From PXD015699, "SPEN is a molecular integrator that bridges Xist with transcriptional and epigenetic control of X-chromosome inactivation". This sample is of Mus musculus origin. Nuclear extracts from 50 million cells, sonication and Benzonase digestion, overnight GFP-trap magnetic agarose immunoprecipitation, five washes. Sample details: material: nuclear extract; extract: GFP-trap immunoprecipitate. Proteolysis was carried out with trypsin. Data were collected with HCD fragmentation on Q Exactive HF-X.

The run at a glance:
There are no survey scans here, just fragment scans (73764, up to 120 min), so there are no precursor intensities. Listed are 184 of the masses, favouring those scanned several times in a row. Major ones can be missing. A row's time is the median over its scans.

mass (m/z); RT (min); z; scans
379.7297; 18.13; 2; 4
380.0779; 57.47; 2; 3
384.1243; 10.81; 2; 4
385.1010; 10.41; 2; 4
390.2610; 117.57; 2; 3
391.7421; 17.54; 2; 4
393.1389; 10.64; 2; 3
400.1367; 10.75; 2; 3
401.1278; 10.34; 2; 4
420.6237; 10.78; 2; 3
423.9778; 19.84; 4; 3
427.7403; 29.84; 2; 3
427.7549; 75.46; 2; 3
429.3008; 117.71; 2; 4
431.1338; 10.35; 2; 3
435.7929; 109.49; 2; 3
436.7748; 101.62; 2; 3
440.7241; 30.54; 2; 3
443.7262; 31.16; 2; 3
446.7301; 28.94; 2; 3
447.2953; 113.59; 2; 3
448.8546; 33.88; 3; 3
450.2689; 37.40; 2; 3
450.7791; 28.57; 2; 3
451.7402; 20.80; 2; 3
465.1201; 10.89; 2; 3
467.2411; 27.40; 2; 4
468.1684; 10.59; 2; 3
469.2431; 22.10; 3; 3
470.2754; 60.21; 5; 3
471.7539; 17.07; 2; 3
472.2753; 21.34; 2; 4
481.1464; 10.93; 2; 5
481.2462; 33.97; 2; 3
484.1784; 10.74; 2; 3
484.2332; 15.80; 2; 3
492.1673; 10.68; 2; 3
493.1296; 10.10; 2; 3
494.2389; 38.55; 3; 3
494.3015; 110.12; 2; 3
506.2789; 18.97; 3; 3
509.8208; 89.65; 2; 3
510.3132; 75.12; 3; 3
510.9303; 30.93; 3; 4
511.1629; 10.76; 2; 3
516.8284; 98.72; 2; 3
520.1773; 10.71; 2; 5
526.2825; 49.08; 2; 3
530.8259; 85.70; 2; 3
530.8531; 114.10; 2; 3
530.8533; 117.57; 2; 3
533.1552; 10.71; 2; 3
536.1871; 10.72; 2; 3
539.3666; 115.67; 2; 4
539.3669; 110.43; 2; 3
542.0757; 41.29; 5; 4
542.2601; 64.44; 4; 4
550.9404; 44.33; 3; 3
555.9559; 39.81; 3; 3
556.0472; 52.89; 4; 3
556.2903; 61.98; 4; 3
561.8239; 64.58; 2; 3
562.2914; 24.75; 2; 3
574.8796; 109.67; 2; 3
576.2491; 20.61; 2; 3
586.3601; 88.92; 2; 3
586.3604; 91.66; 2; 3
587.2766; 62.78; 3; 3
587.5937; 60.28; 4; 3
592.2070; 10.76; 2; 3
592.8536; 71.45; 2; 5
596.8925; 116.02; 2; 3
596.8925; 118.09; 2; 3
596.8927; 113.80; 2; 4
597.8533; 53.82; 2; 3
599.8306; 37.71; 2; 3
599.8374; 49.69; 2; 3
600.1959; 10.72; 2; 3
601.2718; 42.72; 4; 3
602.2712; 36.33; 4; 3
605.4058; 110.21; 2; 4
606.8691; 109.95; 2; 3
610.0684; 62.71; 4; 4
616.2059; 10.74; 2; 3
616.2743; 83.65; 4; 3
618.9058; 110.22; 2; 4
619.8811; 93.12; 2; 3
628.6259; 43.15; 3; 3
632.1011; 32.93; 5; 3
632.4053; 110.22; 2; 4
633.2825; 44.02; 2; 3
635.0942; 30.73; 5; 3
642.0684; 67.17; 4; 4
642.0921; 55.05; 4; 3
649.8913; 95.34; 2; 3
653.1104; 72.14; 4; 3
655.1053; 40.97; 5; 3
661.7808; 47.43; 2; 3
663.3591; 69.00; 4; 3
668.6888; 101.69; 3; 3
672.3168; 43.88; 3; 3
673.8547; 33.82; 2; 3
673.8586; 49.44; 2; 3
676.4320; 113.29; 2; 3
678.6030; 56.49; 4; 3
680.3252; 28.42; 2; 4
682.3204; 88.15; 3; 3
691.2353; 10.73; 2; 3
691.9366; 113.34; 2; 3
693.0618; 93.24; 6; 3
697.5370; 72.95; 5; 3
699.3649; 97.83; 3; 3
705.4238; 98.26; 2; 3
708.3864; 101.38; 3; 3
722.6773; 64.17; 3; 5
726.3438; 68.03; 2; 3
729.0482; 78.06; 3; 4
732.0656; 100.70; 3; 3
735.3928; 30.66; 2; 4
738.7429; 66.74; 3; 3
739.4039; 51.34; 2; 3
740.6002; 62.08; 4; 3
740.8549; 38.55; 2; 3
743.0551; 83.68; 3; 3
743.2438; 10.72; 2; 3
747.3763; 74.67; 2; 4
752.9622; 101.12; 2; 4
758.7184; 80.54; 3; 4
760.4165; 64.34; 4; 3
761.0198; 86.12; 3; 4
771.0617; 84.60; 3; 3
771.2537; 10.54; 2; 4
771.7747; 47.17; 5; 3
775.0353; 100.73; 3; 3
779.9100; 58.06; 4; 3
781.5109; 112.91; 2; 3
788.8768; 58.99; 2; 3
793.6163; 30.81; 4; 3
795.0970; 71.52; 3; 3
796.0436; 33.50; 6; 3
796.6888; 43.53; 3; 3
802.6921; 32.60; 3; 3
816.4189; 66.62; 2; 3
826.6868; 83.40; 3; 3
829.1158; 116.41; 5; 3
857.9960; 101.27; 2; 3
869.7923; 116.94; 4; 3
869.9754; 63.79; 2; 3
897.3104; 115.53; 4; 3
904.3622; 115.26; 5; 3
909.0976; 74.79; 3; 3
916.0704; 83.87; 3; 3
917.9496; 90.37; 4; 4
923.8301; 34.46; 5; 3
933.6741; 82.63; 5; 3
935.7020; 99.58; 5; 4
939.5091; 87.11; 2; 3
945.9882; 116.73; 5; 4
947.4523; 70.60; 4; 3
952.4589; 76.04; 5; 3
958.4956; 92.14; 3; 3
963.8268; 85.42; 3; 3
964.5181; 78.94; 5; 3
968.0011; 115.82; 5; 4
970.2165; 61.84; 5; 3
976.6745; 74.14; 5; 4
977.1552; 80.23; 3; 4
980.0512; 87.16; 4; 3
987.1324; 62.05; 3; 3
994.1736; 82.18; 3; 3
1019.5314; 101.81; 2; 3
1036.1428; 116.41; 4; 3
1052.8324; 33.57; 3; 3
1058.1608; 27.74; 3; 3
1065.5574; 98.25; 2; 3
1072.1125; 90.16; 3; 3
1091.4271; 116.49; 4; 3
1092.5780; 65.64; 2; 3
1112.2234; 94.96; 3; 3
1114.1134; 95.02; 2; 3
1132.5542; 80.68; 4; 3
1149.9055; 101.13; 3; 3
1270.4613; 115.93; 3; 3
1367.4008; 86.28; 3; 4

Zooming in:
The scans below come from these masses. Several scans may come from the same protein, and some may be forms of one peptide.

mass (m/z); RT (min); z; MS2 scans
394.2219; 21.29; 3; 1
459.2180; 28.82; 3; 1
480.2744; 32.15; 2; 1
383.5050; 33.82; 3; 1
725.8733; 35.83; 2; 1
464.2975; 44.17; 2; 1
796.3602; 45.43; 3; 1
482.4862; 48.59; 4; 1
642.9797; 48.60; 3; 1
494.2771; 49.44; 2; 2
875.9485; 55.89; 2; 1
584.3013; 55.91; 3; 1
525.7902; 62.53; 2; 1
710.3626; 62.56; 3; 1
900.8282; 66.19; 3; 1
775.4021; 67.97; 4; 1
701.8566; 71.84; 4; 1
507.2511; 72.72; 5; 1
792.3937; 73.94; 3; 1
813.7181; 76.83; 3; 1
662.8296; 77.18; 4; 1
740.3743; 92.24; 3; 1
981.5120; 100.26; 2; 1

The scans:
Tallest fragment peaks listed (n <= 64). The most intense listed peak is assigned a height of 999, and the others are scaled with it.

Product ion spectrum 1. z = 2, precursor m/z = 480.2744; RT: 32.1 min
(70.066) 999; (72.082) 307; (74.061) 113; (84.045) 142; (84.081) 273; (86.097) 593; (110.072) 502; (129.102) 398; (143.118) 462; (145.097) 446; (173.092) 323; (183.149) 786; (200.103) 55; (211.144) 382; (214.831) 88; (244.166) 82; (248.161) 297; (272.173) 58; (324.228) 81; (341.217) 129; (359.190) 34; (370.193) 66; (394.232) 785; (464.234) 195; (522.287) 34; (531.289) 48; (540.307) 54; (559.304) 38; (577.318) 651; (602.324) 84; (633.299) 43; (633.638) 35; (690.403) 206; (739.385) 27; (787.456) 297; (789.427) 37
Peptide call: ATPILSETK
Posterior probability: 99%
Identified fragments: 70.066 is P immonium | 183.149 is int(PI-CO) | 394.232 is y7^2 | 577.318 is y5 | 86.097 is L/I immonium | 145.097 is a2 | 129.102 is y1-H2O | 211.144 is int(PI) | 173.092 is b2 | 248.161 is y2 | 787.456 is y7 | 84.081 is K-NH3 immonium | 690.403 is y6 | 464.234 is y4 | 84.045 is E-H2O immonium | 74.061 is T immonium | 324.228 is int(PIL) | 559.304 is y5-H2O | 359.190 is y3-H2O

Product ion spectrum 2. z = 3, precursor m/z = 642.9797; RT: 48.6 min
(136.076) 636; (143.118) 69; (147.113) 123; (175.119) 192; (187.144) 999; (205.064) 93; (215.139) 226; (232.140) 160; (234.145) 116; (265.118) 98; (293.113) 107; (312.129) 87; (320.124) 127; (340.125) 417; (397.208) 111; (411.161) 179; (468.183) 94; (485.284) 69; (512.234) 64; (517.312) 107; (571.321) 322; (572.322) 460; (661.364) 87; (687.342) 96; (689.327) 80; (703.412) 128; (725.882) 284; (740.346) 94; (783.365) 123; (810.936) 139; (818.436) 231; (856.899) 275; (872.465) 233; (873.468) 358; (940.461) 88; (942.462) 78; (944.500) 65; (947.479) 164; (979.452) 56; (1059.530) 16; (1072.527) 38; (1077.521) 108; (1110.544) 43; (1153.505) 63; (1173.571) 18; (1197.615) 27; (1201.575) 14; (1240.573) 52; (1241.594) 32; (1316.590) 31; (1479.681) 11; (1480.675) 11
Peptide call: TLFSTHYHSLVEDYSK
Posterior probability: 99%
Identified fragments: 187.144 is a2 | 136.076 is Y immonium | 856.899 is y14^2 | 215.139 is b2 | 783.365 is y13^2 | 147.113 is y1 | 234.145 is y2 | 397.208 is y3 | 1077.521 is y9 | 687.342 is b6 | 740.346 is y6 | 940.461 is y8 | 689.327 is y11^2 | 512.234 is y4 | 1240.573 is y10

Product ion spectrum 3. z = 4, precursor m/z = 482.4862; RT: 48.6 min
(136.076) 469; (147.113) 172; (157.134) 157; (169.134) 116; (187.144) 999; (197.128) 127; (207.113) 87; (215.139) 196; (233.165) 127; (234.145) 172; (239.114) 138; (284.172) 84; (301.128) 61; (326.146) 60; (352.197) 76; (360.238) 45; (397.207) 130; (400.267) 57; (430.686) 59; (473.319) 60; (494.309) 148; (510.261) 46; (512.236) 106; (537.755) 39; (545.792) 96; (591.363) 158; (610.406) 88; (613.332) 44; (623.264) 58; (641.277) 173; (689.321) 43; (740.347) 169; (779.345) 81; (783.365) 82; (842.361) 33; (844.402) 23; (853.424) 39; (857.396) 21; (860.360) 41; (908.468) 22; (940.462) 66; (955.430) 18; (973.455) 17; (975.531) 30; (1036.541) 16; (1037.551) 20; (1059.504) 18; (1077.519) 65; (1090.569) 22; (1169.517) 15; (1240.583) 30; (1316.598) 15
The same neutral mass as scan 2, at another charge and at about the same time. The peaks in common include that scan's y3, y4, y6, y8, y9, y10, y11^2 and y13^2.
Peptide call: TLFSTHYHSLVEDYSK
Posterior probability: 99%
Identified fragments: 187.144 is a2 | 136.076 is Y immonium | 215.139 is b2 | 641.277 is y5 | 147.113 is y1 | 234.145 is y2 | 740.347 is y6 | 239.114 is int(TH) | 397.207 is y3 | 197.128 is b2-H2O | 512.236 is y4 | 783.365 is y13^2 | 940.462 is y8 | 1077.519 is y9 | 301.128 is int(HY) | 326.146 is int(STH) | 623.264 is y5-H2O | 689.321 is y11^2 | 537.755 is b9^2 | 853.424 is y7 | 1240.583 is y10 | 1059.504 is y9-H2O

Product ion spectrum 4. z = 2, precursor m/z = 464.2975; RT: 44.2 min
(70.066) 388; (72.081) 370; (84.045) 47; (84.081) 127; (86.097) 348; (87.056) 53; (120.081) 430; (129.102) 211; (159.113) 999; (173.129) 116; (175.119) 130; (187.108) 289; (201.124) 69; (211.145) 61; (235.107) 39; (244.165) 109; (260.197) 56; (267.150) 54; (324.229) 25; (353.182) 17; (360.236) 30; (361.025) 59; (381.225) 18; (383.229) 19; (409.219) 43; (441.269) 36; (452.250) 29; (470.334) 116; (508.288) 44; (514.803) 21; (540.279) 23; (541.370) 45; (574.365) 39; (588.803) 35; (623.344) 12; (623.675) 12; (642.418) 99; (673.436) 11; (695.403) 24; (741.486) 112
Peptide call: SVVTAPIIK
Posterior probability: 99%
Identified fragments: 159.113 is a2 | 70.066 is P immonium | 72.081 is V immonium | 86.097 is L/I immonium | 187.108 is b2 | 129.102 is y1-H2O | 84.081 is K-NH3 immonium | 173.129 is int(VT-CO) | 470.334 is y4 | 741.486 is y7 | 642.418 is y6 | 201.124 is int(VT) | 211.145 is int(PI) | 260.197 is y2 | 541.370 is y5 | 324.229 is int(PII) | 383.229 is int(TAPI)

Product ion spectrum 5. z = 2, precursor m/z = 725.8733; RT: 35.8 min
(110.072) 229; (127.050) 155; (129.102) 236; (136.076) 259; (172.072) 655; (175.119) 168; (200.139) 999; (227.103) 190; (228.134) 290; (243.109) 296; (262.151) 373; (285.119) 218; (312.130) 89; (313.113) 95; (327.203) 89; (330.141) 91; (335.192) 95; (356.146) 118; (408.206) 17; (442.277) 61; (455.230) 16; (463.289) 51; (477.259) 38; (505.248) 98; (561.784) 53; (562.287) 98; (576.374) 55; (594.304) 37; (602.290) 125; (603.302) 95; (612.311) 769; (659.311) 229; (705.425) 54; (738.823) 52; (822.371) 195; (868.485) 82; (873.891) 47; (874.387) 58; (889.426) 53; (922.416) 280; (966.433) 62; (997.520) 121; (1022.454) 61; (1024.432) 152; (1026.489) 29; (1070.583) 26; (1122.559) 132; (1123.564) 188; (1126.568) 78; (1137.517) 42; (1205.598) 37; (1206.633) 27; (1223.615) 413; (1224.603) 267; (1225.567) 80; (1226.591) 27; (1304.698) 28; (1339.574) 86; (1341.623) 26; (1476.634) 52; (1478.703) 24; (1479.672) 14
Peptide call: NLPEEYELKSTK
Posterior probability: 99%
Identified fragments: 200.139 is a2 | 612.311 is y10^2 | 1223.615 is y10 | 228.134 is b2 | 136.076 is Y immonium | 129.102 is y1-H2O | 997.520 is y8 | 356.146 is int(PEE) | 335.192 is y3 | 603.302 is y10-H2O^2 | 868.485 is y7 | 1126.568 is y9 | 576.374 is y5 | 463.289 is y4 | 1205.598 is y10-H2O

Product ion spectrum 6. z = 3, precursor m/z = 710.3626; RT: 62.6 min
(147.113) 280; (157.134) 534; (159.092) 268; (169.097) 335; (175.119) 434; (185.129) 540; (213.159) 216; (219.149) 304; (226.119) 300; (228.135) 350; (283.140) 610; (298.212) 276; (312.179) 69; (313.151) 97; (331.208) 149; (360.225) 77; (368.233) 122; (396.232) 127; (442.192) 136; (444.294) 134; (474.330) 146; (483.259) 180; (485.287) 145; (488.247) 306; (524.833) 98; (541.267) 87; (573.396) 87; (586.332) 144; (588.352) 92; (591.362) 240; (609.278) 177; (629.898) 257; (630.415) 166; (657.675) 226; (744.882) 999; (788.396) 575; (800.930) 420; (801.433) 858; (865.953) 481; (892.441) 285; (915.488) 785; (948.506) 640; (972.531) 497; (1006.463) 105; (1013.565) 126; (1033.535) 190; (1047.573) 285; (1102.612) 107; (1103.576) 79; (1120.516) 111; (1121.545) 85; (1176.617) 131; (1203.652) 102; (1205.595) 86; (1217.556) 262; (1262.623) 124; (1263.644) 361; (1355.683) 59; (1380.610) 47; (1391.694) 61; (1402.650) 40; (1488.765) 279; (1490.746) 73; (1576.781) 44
Peptide call: ASPANLSPQSEVYGHFLGVR
Posterior probability: 99%
Identified fragments: 744.882 is y13^2 | 948.506 is y8 | 283.140 is int(PAN) | 788.396 is y14^2 | 175.119 is y1 | 1263.644 is y11 | 228.135 is a3 | 1047.573 is y9 | 1488.765 is y13 | 591.362 is y5 | 657.675 is y18^3 | 483.259 is int(PANLS) | 331.208 is y3 | 442.192 is int(PQSE) | 444.294 is y4 | 1176.617 is y10 | 313.151 is int(SPQ) | 1391.694 is y12

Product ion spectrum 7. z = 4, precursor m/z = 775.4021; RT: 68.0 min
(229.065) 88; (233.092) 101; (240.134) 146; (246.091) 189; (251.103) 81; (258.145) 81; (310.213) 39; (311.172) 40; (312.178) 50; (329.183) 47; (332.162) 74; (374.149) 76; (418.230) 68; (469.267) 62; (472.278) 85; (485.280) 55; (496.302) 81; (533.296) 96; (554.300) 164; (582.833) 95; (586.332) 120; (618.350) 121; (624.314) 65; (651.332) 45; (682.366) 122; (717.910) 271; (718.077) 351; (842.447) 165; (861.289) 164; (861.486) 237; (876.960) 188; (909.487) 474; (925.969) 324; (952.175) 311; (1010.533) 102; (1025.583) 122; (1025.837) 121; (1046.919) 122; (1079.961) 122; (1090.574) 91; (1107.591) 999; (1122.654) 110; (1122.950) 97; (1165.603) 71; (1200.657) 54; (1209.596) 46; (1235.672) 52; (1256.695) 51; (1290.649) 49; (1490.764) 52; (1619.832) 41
Peptide call: MNQSLQLFREVCLATEKPTINGEAIHR
Posterior probability: 90%
Identified fragments: 1107.591 is y10 | 909.487 is y8 | 246.091 is b2 | 876.960 is y16^2 | 842.447 is y22^3 | 554.300 is y10^2 | 240.134 is int(EK-H2O) | 682.366 is y6 | 618.350 is y11^2 | 1010.533 is y9 | 1090.574 is y10-NH3 | 229.065 is b2-NH3 | 496.302 is y4 | 258.145 is int(EK) | 374.149 is b3 | 624.314 is b10^2 | 1235.672 is y11 | 312.178 is y2 | 329.183 is int(QSL) | 311.172 is int(QSL-H2O)

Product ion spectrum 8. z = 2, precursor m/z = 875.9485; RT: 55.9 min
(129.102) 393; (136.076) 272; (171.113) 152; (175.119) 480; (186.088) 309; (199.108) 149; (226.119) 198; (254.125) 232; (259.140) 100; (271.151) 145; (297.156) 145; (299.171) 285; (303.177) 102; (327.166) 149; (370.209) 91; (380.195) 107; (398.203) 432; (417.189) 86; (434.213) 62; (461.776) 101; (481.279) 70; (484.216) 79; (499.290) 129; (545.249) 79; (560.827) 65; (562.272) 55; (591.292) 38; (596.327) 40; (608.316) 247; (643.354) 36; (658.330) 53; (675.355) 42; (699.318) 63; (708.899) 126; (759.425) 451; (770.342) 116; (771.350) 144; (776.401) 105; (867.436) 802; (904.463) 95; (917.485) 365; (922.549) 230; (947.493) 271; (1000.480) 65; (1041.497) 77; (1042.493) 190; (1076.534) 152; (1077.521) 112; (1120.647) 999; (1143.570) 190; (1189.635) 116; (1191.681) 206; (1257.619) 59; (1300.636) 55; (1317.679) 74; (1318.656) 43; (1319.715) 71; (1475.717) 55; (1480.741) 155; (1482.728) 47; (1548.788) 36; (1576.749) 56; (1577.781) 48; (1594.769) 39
Peptide call: NRYQLEIPENFATR
Posterior probability: 99%
Identified fragments: 867.436 is p-NH3^2 | 175.119 is y1 | 917.485 is b7 | 136.076 is Y immonium | 947.493 is y8 | 608.316 is y5 | 254.125 is b2-NH3 | 1143.570 is b9 | 1480.741 is y12 | 1076.534 is y9 | 271.151 is b2 | 259.140 is y2-NH3 | 417.189 is b3-NH3 | 545.249 is b4-NH3 | 1317.679 is y11 | 434.213 is b3 | 1257.619 is b10 | 562.272 is b4 | 1475.717 is b12 | 1300.636 is y11-NH3 | 658.330 is b5-NH3 | 675.355 is b5 | 591.292 is y5-NH3

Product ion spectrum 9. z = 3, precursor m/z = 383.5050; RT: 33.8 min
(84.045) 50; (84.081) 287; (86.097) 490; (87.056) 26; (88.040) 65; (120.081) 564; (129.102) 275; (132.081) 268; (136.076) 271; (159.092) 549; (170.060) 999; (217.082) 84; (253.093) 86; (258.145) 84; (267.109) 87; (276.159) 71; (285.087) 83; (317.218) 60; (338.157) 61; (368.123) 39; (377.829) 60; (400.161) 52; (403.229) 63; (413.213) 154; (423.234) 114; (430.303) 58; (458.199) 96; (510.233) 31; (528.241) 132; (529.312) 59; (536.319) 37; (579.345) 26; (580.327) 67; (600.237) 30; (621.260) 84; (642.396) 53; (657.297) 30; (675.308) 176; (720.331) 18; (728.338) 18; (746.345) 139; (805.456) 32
Peptide call: WDTAFDHEK
Posterior probability: 99%
Identified fragments: 120.081 is F immonium | 159.092 is W immonium | 84.081 is K-NH3 immonium | 129.102 is y1-H2O | 675.308 is y5 | 413.213 is y3 | 746.345 is y6 | 528.241 is y4 | 621.260 is b5 | 258.145 is y2-H2O | 88.040 is D immonium | 338.157 is y5^2 | 377.829 is p-NH3^3 | 400.161 is int(FDH) | 84.045 is E-H2O immonium | 510.233 is y4-H2O | 657.297 is y5-H2O | 728.338 is y6-H2O

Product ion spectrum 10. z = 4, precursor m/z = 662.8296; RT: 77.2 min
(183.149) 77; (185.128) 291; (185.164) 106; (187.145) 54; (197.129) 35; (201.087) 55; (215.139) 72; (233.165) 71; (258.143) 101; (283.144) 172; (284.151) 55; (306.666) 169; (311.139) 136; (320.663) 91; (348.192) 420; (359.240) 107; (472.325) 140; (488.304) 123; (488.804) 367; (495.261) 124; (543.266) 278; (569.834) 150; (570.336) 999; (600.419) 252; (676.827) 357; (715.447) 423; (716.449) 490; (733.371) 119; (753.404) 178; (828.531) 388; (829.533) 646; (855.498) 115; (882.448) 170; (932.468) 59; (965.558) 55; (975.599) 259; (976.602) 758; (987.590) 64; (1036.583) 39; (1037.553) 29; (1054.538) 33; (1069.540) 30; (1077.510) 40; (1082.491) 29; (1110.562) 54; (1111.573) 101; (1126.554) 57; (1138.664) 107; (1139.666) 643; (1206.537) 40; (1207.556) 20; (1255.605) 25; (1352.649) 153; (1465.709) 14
Peptide call: AREWPLETAELPEGHLEDWLEK
Posterior probability: 99%
Identified fragments: 676.827 is y11^2 | 543.266 is b4 | 753.404 is b6 | 882.448 is b7 | 1352.649 is y11 | 733.371 is y12^2 | 258.143 is y2-H2O | 320.663 is b5^2 | 932.468 is y7 | 1126.554 is y9 | 1054.538 is b9 | 1069.540 is y8 | 1255.605 is y10

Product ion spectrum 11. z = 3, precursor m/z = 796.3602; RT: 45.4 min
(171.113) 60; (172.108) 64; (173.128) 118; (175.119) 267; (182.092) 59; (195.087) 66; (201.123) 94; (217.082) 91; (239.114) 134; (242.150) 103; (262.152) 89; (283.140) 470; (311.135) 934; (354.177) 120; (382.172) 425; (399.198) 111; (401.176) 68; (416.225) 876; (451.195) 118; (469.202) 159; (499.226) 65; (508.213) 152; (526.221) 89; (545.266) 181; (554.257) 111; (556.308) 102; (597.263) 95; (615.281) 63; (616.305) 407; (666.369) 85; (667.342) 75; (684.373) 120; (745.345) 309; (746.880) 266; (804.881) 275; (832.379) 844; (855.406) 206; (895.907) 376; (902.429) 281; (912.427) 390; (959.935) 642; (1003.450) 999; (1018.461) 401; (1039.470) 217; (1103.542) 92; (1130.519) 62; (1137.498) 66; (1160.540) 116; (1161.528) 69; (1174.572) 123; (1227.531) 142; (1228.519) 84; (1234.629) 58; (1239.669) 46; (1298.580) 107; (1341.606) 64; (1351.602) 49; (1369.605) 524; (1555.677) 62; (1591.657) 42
Peptide call: [Gln->pyro-Glu]-QGAAASGASASRGGDAAWSEAEPGSR
Posterior probability: 99%
Identified fragments: 1003.450 is y21^2 | 311.135 is b4 | 416.225 is y4 | 832.379 is y8 | 959.935 is y20^2 | 1369.605 is b17 | 283.140 is a4 | 382.172 is b5 | 616.305 is y6 | 1018.461 is y9 | 895.907 is y18^2 | 745.345 is y7 | 175.119 is y1 | 545.266 is y5 | 469.202 is b6 | 508.213 is b7-H2O | 1227.531 is b15 | 354.177 is a5 | 451.195 is b6-H2O | 1160.540 is y11 | 399.198 is y4-NH3 | 1298.580 is b16 | 597.263 is b8 | 217.082 is int(SE) | 262.152 is y2 | 526.221 is b7 | 1341.606 is a17 | 1555.677 is b18 | 1351.602 is b17-H2O

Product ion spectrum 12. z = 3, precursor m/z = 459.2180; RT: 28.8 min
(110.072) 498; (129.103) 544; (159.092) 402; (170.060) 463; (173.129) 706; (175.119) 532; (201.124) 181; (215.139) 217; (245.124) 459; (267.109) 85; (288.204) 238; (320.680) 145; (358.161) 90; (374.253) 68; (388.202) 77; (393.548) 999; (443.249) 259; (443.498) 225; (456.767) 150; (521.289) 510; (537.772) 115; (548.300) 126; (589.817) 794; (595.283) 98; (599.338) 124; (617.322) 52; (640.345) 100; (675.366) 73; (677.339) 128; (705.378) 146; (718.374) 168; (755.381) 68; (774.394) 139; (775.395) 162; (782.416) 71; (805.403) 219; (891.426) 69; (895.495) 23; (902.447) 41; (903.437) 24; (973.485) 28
Compared with scan 9, this peptide measures about 227.14 Da heavier. Moved by the same mass: that scan's y3 to 640.345 (y5 here), y4 to 755.381 (y6 here), y5 to 902.447 (y7 here), y6 to 973.485 (y8 here).
Peptide call: WDTAFDHEKAR
Posterior probability: 99%
Identified fragments: 175.119 is y1 | 110.072 is H immonium | 159.092 is W immonium | 320.680 is y5^2 | 537.772 is y9^2 | 640.345 is y5 | 595.283 is y10^2 | 374.253 is y3 | 755.381 is y6 | 902.447 is y7 | 973.485 is y8

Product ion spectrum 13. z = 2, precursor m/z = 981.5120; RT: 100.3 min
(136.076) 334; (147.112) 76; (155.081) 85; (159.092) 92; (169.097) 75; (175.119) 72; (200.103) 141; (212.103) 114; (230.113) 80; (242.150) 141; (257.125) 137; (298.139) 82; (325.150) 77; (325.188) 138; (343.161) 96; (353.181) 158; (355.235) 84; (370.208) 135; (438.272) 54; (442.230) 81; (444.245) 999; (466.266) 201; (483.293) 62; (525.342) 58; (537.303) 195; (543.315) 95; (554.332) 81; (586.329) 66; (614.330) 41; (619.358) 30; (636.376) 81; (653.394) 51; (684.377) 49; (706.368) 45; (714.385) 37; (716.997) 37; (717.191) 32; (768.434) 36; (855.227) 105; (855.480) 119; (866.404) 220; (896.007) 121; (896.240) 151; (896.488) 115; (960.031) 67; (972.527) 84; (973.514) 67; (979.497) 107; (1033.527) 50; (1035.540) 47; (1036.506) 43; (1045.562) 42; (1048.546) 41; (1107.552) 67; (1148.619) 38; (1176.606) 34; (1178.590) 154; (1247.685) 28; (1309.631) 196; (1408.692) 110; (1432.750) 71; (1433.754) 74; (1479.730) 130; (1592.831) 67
Peptide call: QAGLLAVMAQLGCYVPAEK
Posterior probability: 99%
Identified fragments: 444.245 is y4 | 136.076 is Y immonium | 866.404 is y8 | 466.266 is b5-NH3 | 1309.631 is y12 | 537.303 is b6-NH3 | 353.181 is b4-NH3 | 1178.590 is y11 | 242.150 is int(QL) | 200.103 is b2 | 257.125 is b3 | 370.208 is b4 | 1479.730 is y14 | 855.480 is b9 | 1408.692 is y13 | 979.497 is y9 | 543.315 is y5 | 355.235 is int(AGLL) | 298.139 is int(PAE) | 554.332 is b6 | 636.376 is b7-NH3 | 147.112 is y1 | 169.097 is int(PA) | 1107.552 is y10 | 1592.831 is y15 | 483.293 is b5 | 653.394 is b7 | 706.368 is y6

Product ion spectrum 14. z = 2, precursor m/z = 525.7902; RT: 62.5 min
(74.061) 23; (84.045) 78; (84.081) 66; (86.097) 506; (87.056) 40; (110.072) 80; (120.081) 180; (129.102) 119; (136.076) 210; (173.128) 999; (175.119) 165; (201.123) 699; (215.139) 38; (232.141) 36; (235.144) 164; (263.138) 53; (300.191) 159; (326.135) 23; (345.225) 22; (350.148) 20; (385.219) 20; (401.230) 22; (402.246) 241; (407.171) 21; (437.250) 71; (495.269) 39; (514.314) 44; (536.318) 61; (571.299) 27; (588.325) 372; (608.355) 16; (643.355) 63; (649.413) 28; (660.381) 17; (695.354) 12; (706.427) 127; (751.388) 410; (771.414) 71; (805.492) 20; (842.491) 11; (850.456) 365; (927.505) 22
Peptide call: SIVYWGIGR
Posterior probability: 99%
Identified fragments: 173.128 is a2 | 201.123 is b2 | 86.097 is L/I immonium | 751.388 is y6 | 588.325 is y5 | 850.456 is y7 | 402.246 is y4 | 136.076 is Y immonium | 175.119 is y1 | 235.144 is int(VY-CO) | 300.191 is b3 | 263.138 is int(VY) | 232.141 is y2 | 571.299 is y5-NH3 | 345.225 is y3 | 407.171 is int(YWG) | 350.148 is int(YW) | 385.219 is y4-NH3

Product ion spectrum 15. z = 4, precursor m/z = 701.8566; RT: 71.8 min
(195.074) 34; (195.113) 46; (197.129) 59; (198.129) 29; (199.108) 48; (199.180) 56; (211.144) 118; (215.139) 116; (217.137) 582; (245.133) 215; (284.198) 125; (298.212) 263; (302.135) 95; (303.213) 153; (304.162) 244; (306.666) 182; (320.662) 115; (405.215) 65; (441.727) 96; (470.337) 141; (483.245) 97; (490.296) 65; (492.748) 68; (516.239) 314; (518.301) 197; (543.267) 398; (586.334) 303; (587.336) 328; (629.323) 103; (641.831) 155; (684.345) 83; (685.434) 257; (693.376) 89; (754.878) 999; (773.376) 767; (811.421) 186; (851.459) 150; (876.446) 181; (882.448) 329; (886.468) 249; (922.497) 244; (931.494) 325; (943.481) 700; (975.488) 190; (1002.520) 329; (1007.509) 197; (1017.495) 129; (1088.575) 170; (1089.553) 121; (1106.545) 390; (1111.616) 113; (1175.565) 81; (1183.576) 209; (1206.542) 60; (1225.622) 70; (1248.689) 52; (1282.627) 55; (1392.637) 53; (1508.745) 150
Relative to scan 10, the neutral mass is about 156.11 Da heavier. Shared peaks include that scan's b4, b5^2 and b7. Moved by the same mass, divided by the ion's charge: that scan's y7 to 1088.575 (y8 here), y8 to 1225.622 (y9 here), y11 to 1508.745 (y12 here), y11^2 to 754.878 (y12^2 here), y12^2 to 811.421 (y13^2 here).
Peptide call: AREWPLETAELPEGHLEDWLEKR
Posterior probability: 90%
Identified fragments: 754.878 is y12^2 | 543.267 is b4 | 882.448 is b7 | 1183.576 is b10 | 975.488 is y7 | 811.421 is y13^2 | 1088.575 is y8 | 641.831 is y10^2 | 303.213 is y2 | 1508.745 is y12 | 1017.495 is y17-H2O^2 | 320.662 is b5^2 | 483.245 is b8-H2O^2 | 441.727 is b7^2 | 302.135 is int(ETA) | 1225.622 is y9
Likely also present: LALYGLGSIPDER, charge 2, m/z 702.38; its peaks: 298.212 is b3 | 304.162 is y2 | 516.239 is y4 | 629.323 is y5 | 773.376 is y7 | 886.468 is y8 | 943.481 is y9 | 1106.545 is y10

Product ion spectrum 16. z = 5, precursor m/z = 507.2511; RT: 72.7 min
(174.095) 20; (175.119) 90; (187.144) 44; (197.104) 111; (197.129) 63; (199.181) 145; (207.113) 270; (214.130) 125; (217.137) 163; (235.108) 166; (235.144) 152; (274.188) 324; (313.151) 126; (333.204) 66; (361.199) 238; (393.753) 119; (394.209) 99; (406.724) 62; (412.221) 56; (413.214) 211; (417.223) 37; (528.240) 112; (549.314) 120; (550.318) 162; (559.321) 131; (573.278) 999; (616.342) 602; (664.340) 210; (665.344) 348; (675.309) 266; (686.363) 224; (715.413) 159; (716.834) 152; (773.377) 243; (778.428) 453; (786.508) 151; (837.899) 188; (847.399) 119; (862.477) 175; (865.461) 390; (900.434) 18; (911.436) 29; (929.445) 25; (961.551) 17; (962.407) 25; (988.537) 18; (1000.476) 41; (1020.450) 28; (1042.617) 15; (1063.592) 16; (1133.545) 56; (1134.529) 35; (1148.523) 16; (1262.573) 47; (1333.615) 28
Relative to scan 9, the neutral mass is about 1383.73 Da heavier. The peaks in common include that scan's y3, y4 and y5.
Peptide call: GRFPDLTAELQRWDTAFDHEK
Posterior probability: 99%
Identified fragments: 573.278 is b5 | 207.113 is y3^2 | 675.309 is y5 | 773.377 is y12^2 | 361.199 is b3 | 686.363 is b6 | 413.214 is y3 | 837.899 is y13^2 | 716.834 is y11^2 | 214.130 is b2 | 847.399 is y7 | 528.240 is y4 | 197.104 is b2-NH3 | 394.209 is b7^2 | 333.204 is a3

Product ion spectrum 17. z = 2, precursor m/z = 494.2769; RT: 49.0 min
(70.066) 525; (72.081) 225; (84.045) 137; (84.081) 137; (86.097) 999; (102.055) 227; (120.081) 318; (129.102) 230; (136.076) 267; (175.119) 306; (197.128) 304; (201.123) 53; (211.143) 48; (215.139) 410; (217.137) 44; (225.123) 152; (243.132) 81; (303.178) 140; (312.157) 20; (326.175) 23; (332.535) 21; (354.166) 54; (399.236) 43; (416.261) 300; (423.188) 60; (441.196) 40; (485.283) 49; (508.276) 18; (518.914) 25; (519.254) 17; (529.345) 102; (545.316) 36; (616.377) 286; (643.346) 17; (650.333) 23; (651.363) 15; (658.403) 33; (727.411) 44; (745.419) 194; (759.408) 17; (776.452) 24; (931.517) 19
Peptide call: ELESILQR
Posterior probability: 99%
Identified fragments: 86.097 is L/I immonium | 215.139 is a2 | 175.119 is y1 | 416.261 is y3 | 616.377 is y5 | 102.055 is a1 | 745.419 is y6 | 225.123 is b2-H2O | 303.178 is y2 | 84.045 is E-H2O immonium | 529.345 is y4 | 243.132 is b2 | 354.166 is b3-H2O | 201.123 is int(SI) | 727.411 is y6-H2O | 399.236 is y3-NH3 | 441.196 is b4-H2O

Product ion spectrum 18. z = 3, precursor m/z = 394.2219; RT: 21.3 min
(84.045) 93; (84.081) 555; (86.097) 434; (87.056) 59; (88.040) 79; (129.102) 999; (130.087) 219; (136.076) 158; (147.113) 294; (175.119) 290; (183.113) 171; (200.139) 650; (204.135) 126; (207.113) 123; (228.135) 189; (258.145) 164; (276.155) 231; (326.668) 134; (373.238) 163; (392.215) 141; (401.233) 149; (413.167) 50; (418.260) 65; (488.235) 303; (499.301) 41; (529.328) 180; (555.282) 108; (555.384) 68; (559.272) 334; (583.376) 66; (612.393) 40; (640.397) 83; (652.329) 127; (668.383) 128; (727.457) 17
Peptide call: RMLKPYTGSK
Posterior probability: 99%
Identified fragments: 129.102 is y1-H2O | 84.081 is K-NH3 immonium | 86.097 is L/I immonium | 147.113 is y1 | 130.087 is y1-NH3 | 529.328 is b4 | 373.238 is a3 | 136.076 is Y immonium | 401.233 is b3 | 392.215 is y4 | 326.668 is y6^2 | 652.329 is y6 | 555.282 is y5

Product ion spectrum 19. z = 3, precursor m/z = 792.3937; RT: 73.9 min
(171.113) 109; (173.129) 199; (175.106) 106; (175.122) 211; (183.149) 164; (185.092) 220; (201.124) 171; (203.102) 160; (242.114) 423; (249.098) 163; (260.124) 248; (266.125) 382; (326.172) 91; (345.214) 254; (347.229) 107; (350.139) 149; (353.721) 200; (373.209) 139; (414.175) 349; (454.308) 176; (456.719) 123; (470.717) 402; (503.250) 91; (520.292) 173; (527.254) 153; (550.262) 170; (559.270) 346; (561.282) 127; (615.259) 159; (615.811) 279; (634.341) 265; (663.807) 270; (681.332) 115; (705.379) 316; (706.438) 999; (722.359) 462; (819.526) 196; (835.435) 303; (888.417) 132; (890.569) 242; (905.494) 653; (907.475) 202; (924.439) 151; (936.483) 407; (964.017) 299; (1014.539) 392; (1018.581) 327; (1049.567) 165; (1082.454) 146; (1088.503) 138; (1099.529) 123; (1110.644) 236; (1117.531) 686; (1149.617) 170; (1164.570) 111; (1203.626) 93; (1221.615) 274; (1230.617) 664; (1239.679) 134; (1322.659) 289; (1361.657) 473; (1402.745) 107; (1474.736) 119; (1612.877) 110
Peptide call: HQPDHPDLLTGDLTLSDIMTR
Posterior probability: 99%
Identified fragments: 936.483 is y8 | 470.717 is b8^2 | 266.125 is b2 | 414.175 is b7^2 | 835.435 is y7 | 1322.659 is y12 | 1221.615 is y11 | 663.807 is b12^2 | 175.122 is y1 | 520.292 is y4 | 1049.567 is y9 | 249.098 is b2-NH3 | 615.259 is b5 | 527.254 is b9^2 | 326.172 is int(PDL)

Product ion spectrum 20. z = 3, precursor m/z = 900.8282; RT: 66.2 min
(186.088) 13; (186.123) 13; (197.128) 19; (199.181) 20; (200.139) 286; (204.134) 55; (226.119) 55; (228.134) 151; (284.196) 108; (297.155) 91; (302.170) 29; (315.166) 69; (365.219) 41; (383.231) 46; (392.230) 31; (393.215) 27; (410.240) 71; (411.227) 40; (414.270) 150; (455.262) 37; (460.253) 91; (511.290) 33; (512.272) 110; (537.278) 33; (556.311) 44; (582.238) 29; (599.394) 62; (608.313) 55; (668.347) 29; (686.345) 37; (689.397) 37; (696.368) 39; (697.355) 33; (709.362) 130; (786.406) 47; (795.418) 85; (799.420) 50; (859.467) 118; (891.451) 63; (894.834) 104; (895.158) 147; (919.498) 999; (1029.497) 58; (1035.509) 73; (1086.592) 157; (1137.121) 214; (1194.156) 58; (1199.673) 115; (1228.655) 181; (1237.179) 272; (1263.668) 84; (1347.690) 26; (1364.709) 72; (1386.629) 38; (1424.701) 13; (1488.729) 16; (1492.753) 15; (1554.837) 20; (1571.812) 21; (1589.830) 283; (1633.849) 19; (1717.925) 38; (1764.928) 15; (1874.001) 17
Peptide call: QVSITGQLGVKPQTGSSIPLTATNFR
Posterior probability: 99%
Identified fragments: 919.498 is y8 | 200.139 is a2 | 1589.830 is y15 | 1237.179 is y24^2 | 1137.121 is y22^2 | 1228.655 is y24-NH3^2 | 1086.592 is y21^2 | 228.134 is b2 | 895.158 is p-NH3^3 | 709.362 is y6 | 859.467 is y16^2 | 512.272 is b5-NH3 | 460.253 is y8^2 | 297.155 is b3-H2O | 795.418 is y15^2 | 1263.668 is y12 | 1364.709 is y13 | 410.240 is b4-H2O | 315.166 is b3 | 608.313 is y5 | 226.119 is int(PQ) | 786.406 is y15-H2O^2 | 383.231 is int(PLTA) | 411.227 is b4-NH3 | 696.368 is b7-H2O | 1717.925 is y16 | 455.262 is int(KPQT) | 511.290 is b5-H2O | 697.355 is b7-NH3 | 537.278 is y4 | 302.170 is int(SIT) | 1347.690 is y13-NH3 | 1571.812 is y15-H2O | 1874.001 is y18 | 186.088 is int(GQ)

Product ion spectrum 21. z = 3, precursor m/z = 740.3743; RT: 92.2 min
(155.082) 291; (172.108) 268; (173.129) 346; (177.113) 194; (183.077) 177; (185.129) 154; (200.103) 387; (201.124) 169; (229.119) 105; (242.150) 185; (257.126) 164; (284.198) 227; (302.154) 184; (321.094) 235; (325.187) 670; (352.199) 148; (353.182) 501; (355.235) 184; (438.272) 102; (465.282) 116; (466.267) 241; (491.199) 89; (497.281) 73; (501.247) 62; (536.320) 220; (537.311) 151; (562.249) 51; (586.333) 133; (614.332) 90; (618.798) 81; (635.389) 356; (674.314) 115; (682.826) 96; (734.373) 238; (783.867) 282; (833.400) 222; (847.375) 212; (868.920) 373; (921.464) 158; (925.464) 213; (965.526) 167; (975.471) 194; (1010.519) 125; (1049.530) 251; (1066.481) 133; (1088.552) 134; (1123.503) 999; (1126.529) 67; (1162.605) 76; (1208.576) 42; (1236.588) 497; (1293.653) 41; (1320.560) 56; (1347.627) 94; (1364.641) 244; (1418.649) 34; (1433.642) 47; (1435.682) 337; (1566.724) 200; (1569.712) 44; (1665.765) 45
Peptide call: QAGLLAVMAQLGCYVP[Oxidation]AE[Dehydrated]KCR
Posterior probability: 40%
Identified fragments: 1123.503 is y10 | 353.182 is b4-NH3 | 1236.588 is y11 | 200.103 is b2 | 868.920 is y16^2 | 635.389 is b7-H2O | 1435.682 is y13 | 783.867 is y14^2 | 172.108 is a2 | 1364.641 is y12 | 466.267 is b5-NH3 | 734.373 is p-H2O^3 | 284.198 is int(GLL) | 833.400 is y15^2 | 536.320 is b6-H2O | 925.464 is y17^2 | 1566.724 is y14 | 242.150 is int(QL) | 302.154 is int(AVM) | 355.235 is int(AGLL) | 183.077 is b2-NH3 | 965.526 is b10-H2O | 257.126 is b3 | 185.129 is int(LA) | 352.199 is b4-H2O | 1066.481 is y9 | 1010.519 is y19^2 | 465.282 is b5-H2O | 674.314 is y12-NH3^2 | 682.826 is y12^2 | 1347.627 is y12-NH3 | 618.798 is y11^2 | 1418.649 is y13-NH3

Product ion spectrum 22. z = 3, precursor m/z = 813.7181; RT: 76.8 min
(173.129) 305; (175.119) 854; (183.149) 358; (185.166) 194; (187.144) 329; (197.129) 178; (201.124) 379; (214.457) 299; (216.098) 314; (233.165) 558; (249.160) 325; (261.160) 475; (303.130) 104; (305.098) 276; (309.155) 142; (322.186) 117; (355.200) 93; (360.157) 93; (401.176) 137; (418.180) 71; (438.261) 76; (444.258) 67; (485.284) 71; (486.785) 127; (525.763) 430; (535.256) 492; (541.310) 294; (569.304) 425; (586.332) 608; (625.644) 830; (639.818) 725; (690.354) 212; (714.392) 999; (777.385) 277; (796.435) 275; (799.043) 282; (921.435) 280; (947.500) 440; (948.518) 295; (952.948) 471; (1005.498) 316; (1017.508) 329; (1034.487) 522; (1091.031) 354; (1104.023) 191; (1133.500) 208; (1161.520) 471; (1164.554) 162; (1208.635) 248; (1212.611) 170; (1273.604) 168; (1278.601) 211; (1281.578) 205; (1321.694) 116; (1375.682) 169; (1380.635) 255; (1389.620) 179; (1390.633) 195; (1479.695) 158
Peptide call: TNSFDVPREDLDRLMDACVSR
Posterior probability: 90%
Identified fragments: 175.119 is y1 | 639.818 is y11^2 | 952.948 is b16^2 | 1161.520 is b10 | 525.763 is y9^2 | 216.098 is b2 | 1390.633 is b12 13C | 1104.023 is y19-NH3^2 | 1389.620 is b12 | 401.176 is int(RED) | 303.130 is b3 | 360.157 is int(LMD)

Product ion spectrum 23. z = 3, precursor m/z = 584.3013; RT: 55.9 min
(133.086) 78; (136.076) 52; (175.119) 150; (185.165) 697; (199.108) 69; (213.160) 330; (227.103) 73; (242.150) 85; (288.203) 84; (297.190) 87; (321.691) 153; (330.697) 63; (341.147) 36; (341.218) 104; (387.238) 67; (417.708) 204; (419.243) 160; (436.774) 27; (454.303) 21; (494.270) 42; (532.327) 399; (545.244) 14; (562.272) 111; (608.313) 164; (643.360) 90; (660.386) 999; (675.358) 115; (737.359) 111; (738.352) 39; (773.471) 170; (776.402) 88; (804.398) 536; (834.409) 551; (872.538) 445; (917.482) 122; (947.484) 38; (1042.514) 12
Same neutral mass as scan 8, in a different charge state and at about the same time. Recurring here: that scan's b4, b5, b7, y1 and y5.
Peptide call: NRYQLEIPENFATR
Posterior probability: 99%
Identified fragments: 834.409 is y7 | 804.398 is b6 | 417.708 is y7^2 | 608.313 is y5 | 175.119 is y1 | 917.482 is b7 | 675.358 is b5 | 737.359 is y6 | 562.272 is b4 | 776.402 is a6 | 136.076 is Y immonium | 494.270 is y4 | 341.147 is int(PEN) | 545.244 is b4-NH3

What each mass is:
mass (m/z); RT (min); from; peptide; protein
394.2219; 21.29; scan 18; RMLKPYTGSK; Msh6
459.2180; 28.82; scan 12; WDTAFDHEKAR; Msh6
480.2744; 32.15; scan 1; ATPILSETK; Msh6
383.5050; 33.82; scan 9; WDTAFDHEK; Msh6
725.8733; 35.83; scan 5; NLPEEYELKSTK; Msh6
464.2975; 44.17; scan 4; SVVTAPIIK; Nfrkb
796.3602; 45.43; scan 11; [Gln->pyro-Glu]-QGAAASGASASRGGDAAWSEAEPGSR; Msh6
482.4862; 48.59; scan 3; TLFSTHYHSLVEDYSK; Msh6
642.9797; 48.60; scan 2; TLFSTHYHSLVEDYSK; Msh6
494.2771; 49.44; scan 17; ELESILQR; Rhox5
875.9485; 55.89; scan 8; NRYQLEIPENFATR; Msh6
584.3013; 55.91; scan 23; NRYQLEIPENFATR; Msh6
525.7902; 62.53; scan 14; SIVYWGIGR; Msh6
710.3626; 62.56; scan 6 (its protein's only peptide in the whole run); ASPANLSPQSEVYGHFLGVR; Glis3 (rests on one peptide)
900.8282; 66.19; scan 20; QVSITGQLGVKPQTGSSIPLTATNFR; Nfrkb
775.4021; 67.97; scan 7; MNQSLQLFREVCLATEKPTINGEAIHR; Msh6
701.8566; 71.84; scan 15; AREWPLETAELPEGHLEDWLEKR; Zmat5
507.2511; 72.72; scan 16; GRFPDLTAELQRWDTAFDHEK; Msh6
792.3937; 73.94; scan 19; HQPDHPDLLTGDLTLSDIMTR; Nfrkb
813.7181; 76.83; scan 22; TNSFDVPREDLDRLMDACVSR; Rhox5
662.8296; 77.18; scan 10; AREWPLETAELPEGHLEDWLEK; Zmat5
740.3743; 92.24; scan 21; QAGLLAVMAQLGCYVP[Oxidation]AE[Dehydrated]KCR (only a guess); Msh6, if the peptide is right
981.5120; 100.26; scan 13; QAGLLAVMAQLGCYVPAEK; Msh6

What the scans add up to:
- Scans 1, 2, 3, 5, 7, 8, 9, 11, 12, 13, 14, 16, 18 and 23: 12 peptides of DNA mismatch repair protein Msh6 (Msh6, P54276). These scans cover residues 30-55, 146-155, 325-333, 897-919, 963-997, 1144-1162, 1241-1256 and 1324-1350 of its 1358 residues. Scan 21 may belong here too.
- Scans 4, 19 and 20: 3 peptides of Nuclear factor related to kappa-B-binding protein (Nfrkb, Q6PIJ4). These scans cover residues 270-290, 918-943 and 1196-1204 of its 1296 residues.
- Scans 10 and 15: 2 peptides of Zinc finger matrin-type protein 5 (Zmat5, Q9CQR5). These scans cover residues 95-117 of its 170 residues.
- Scans 17 and 22: 2 peptides of Homeobox protein Rhox5 (Rhox5, P52651). These scans cover residues 131-159 of its 210 residues.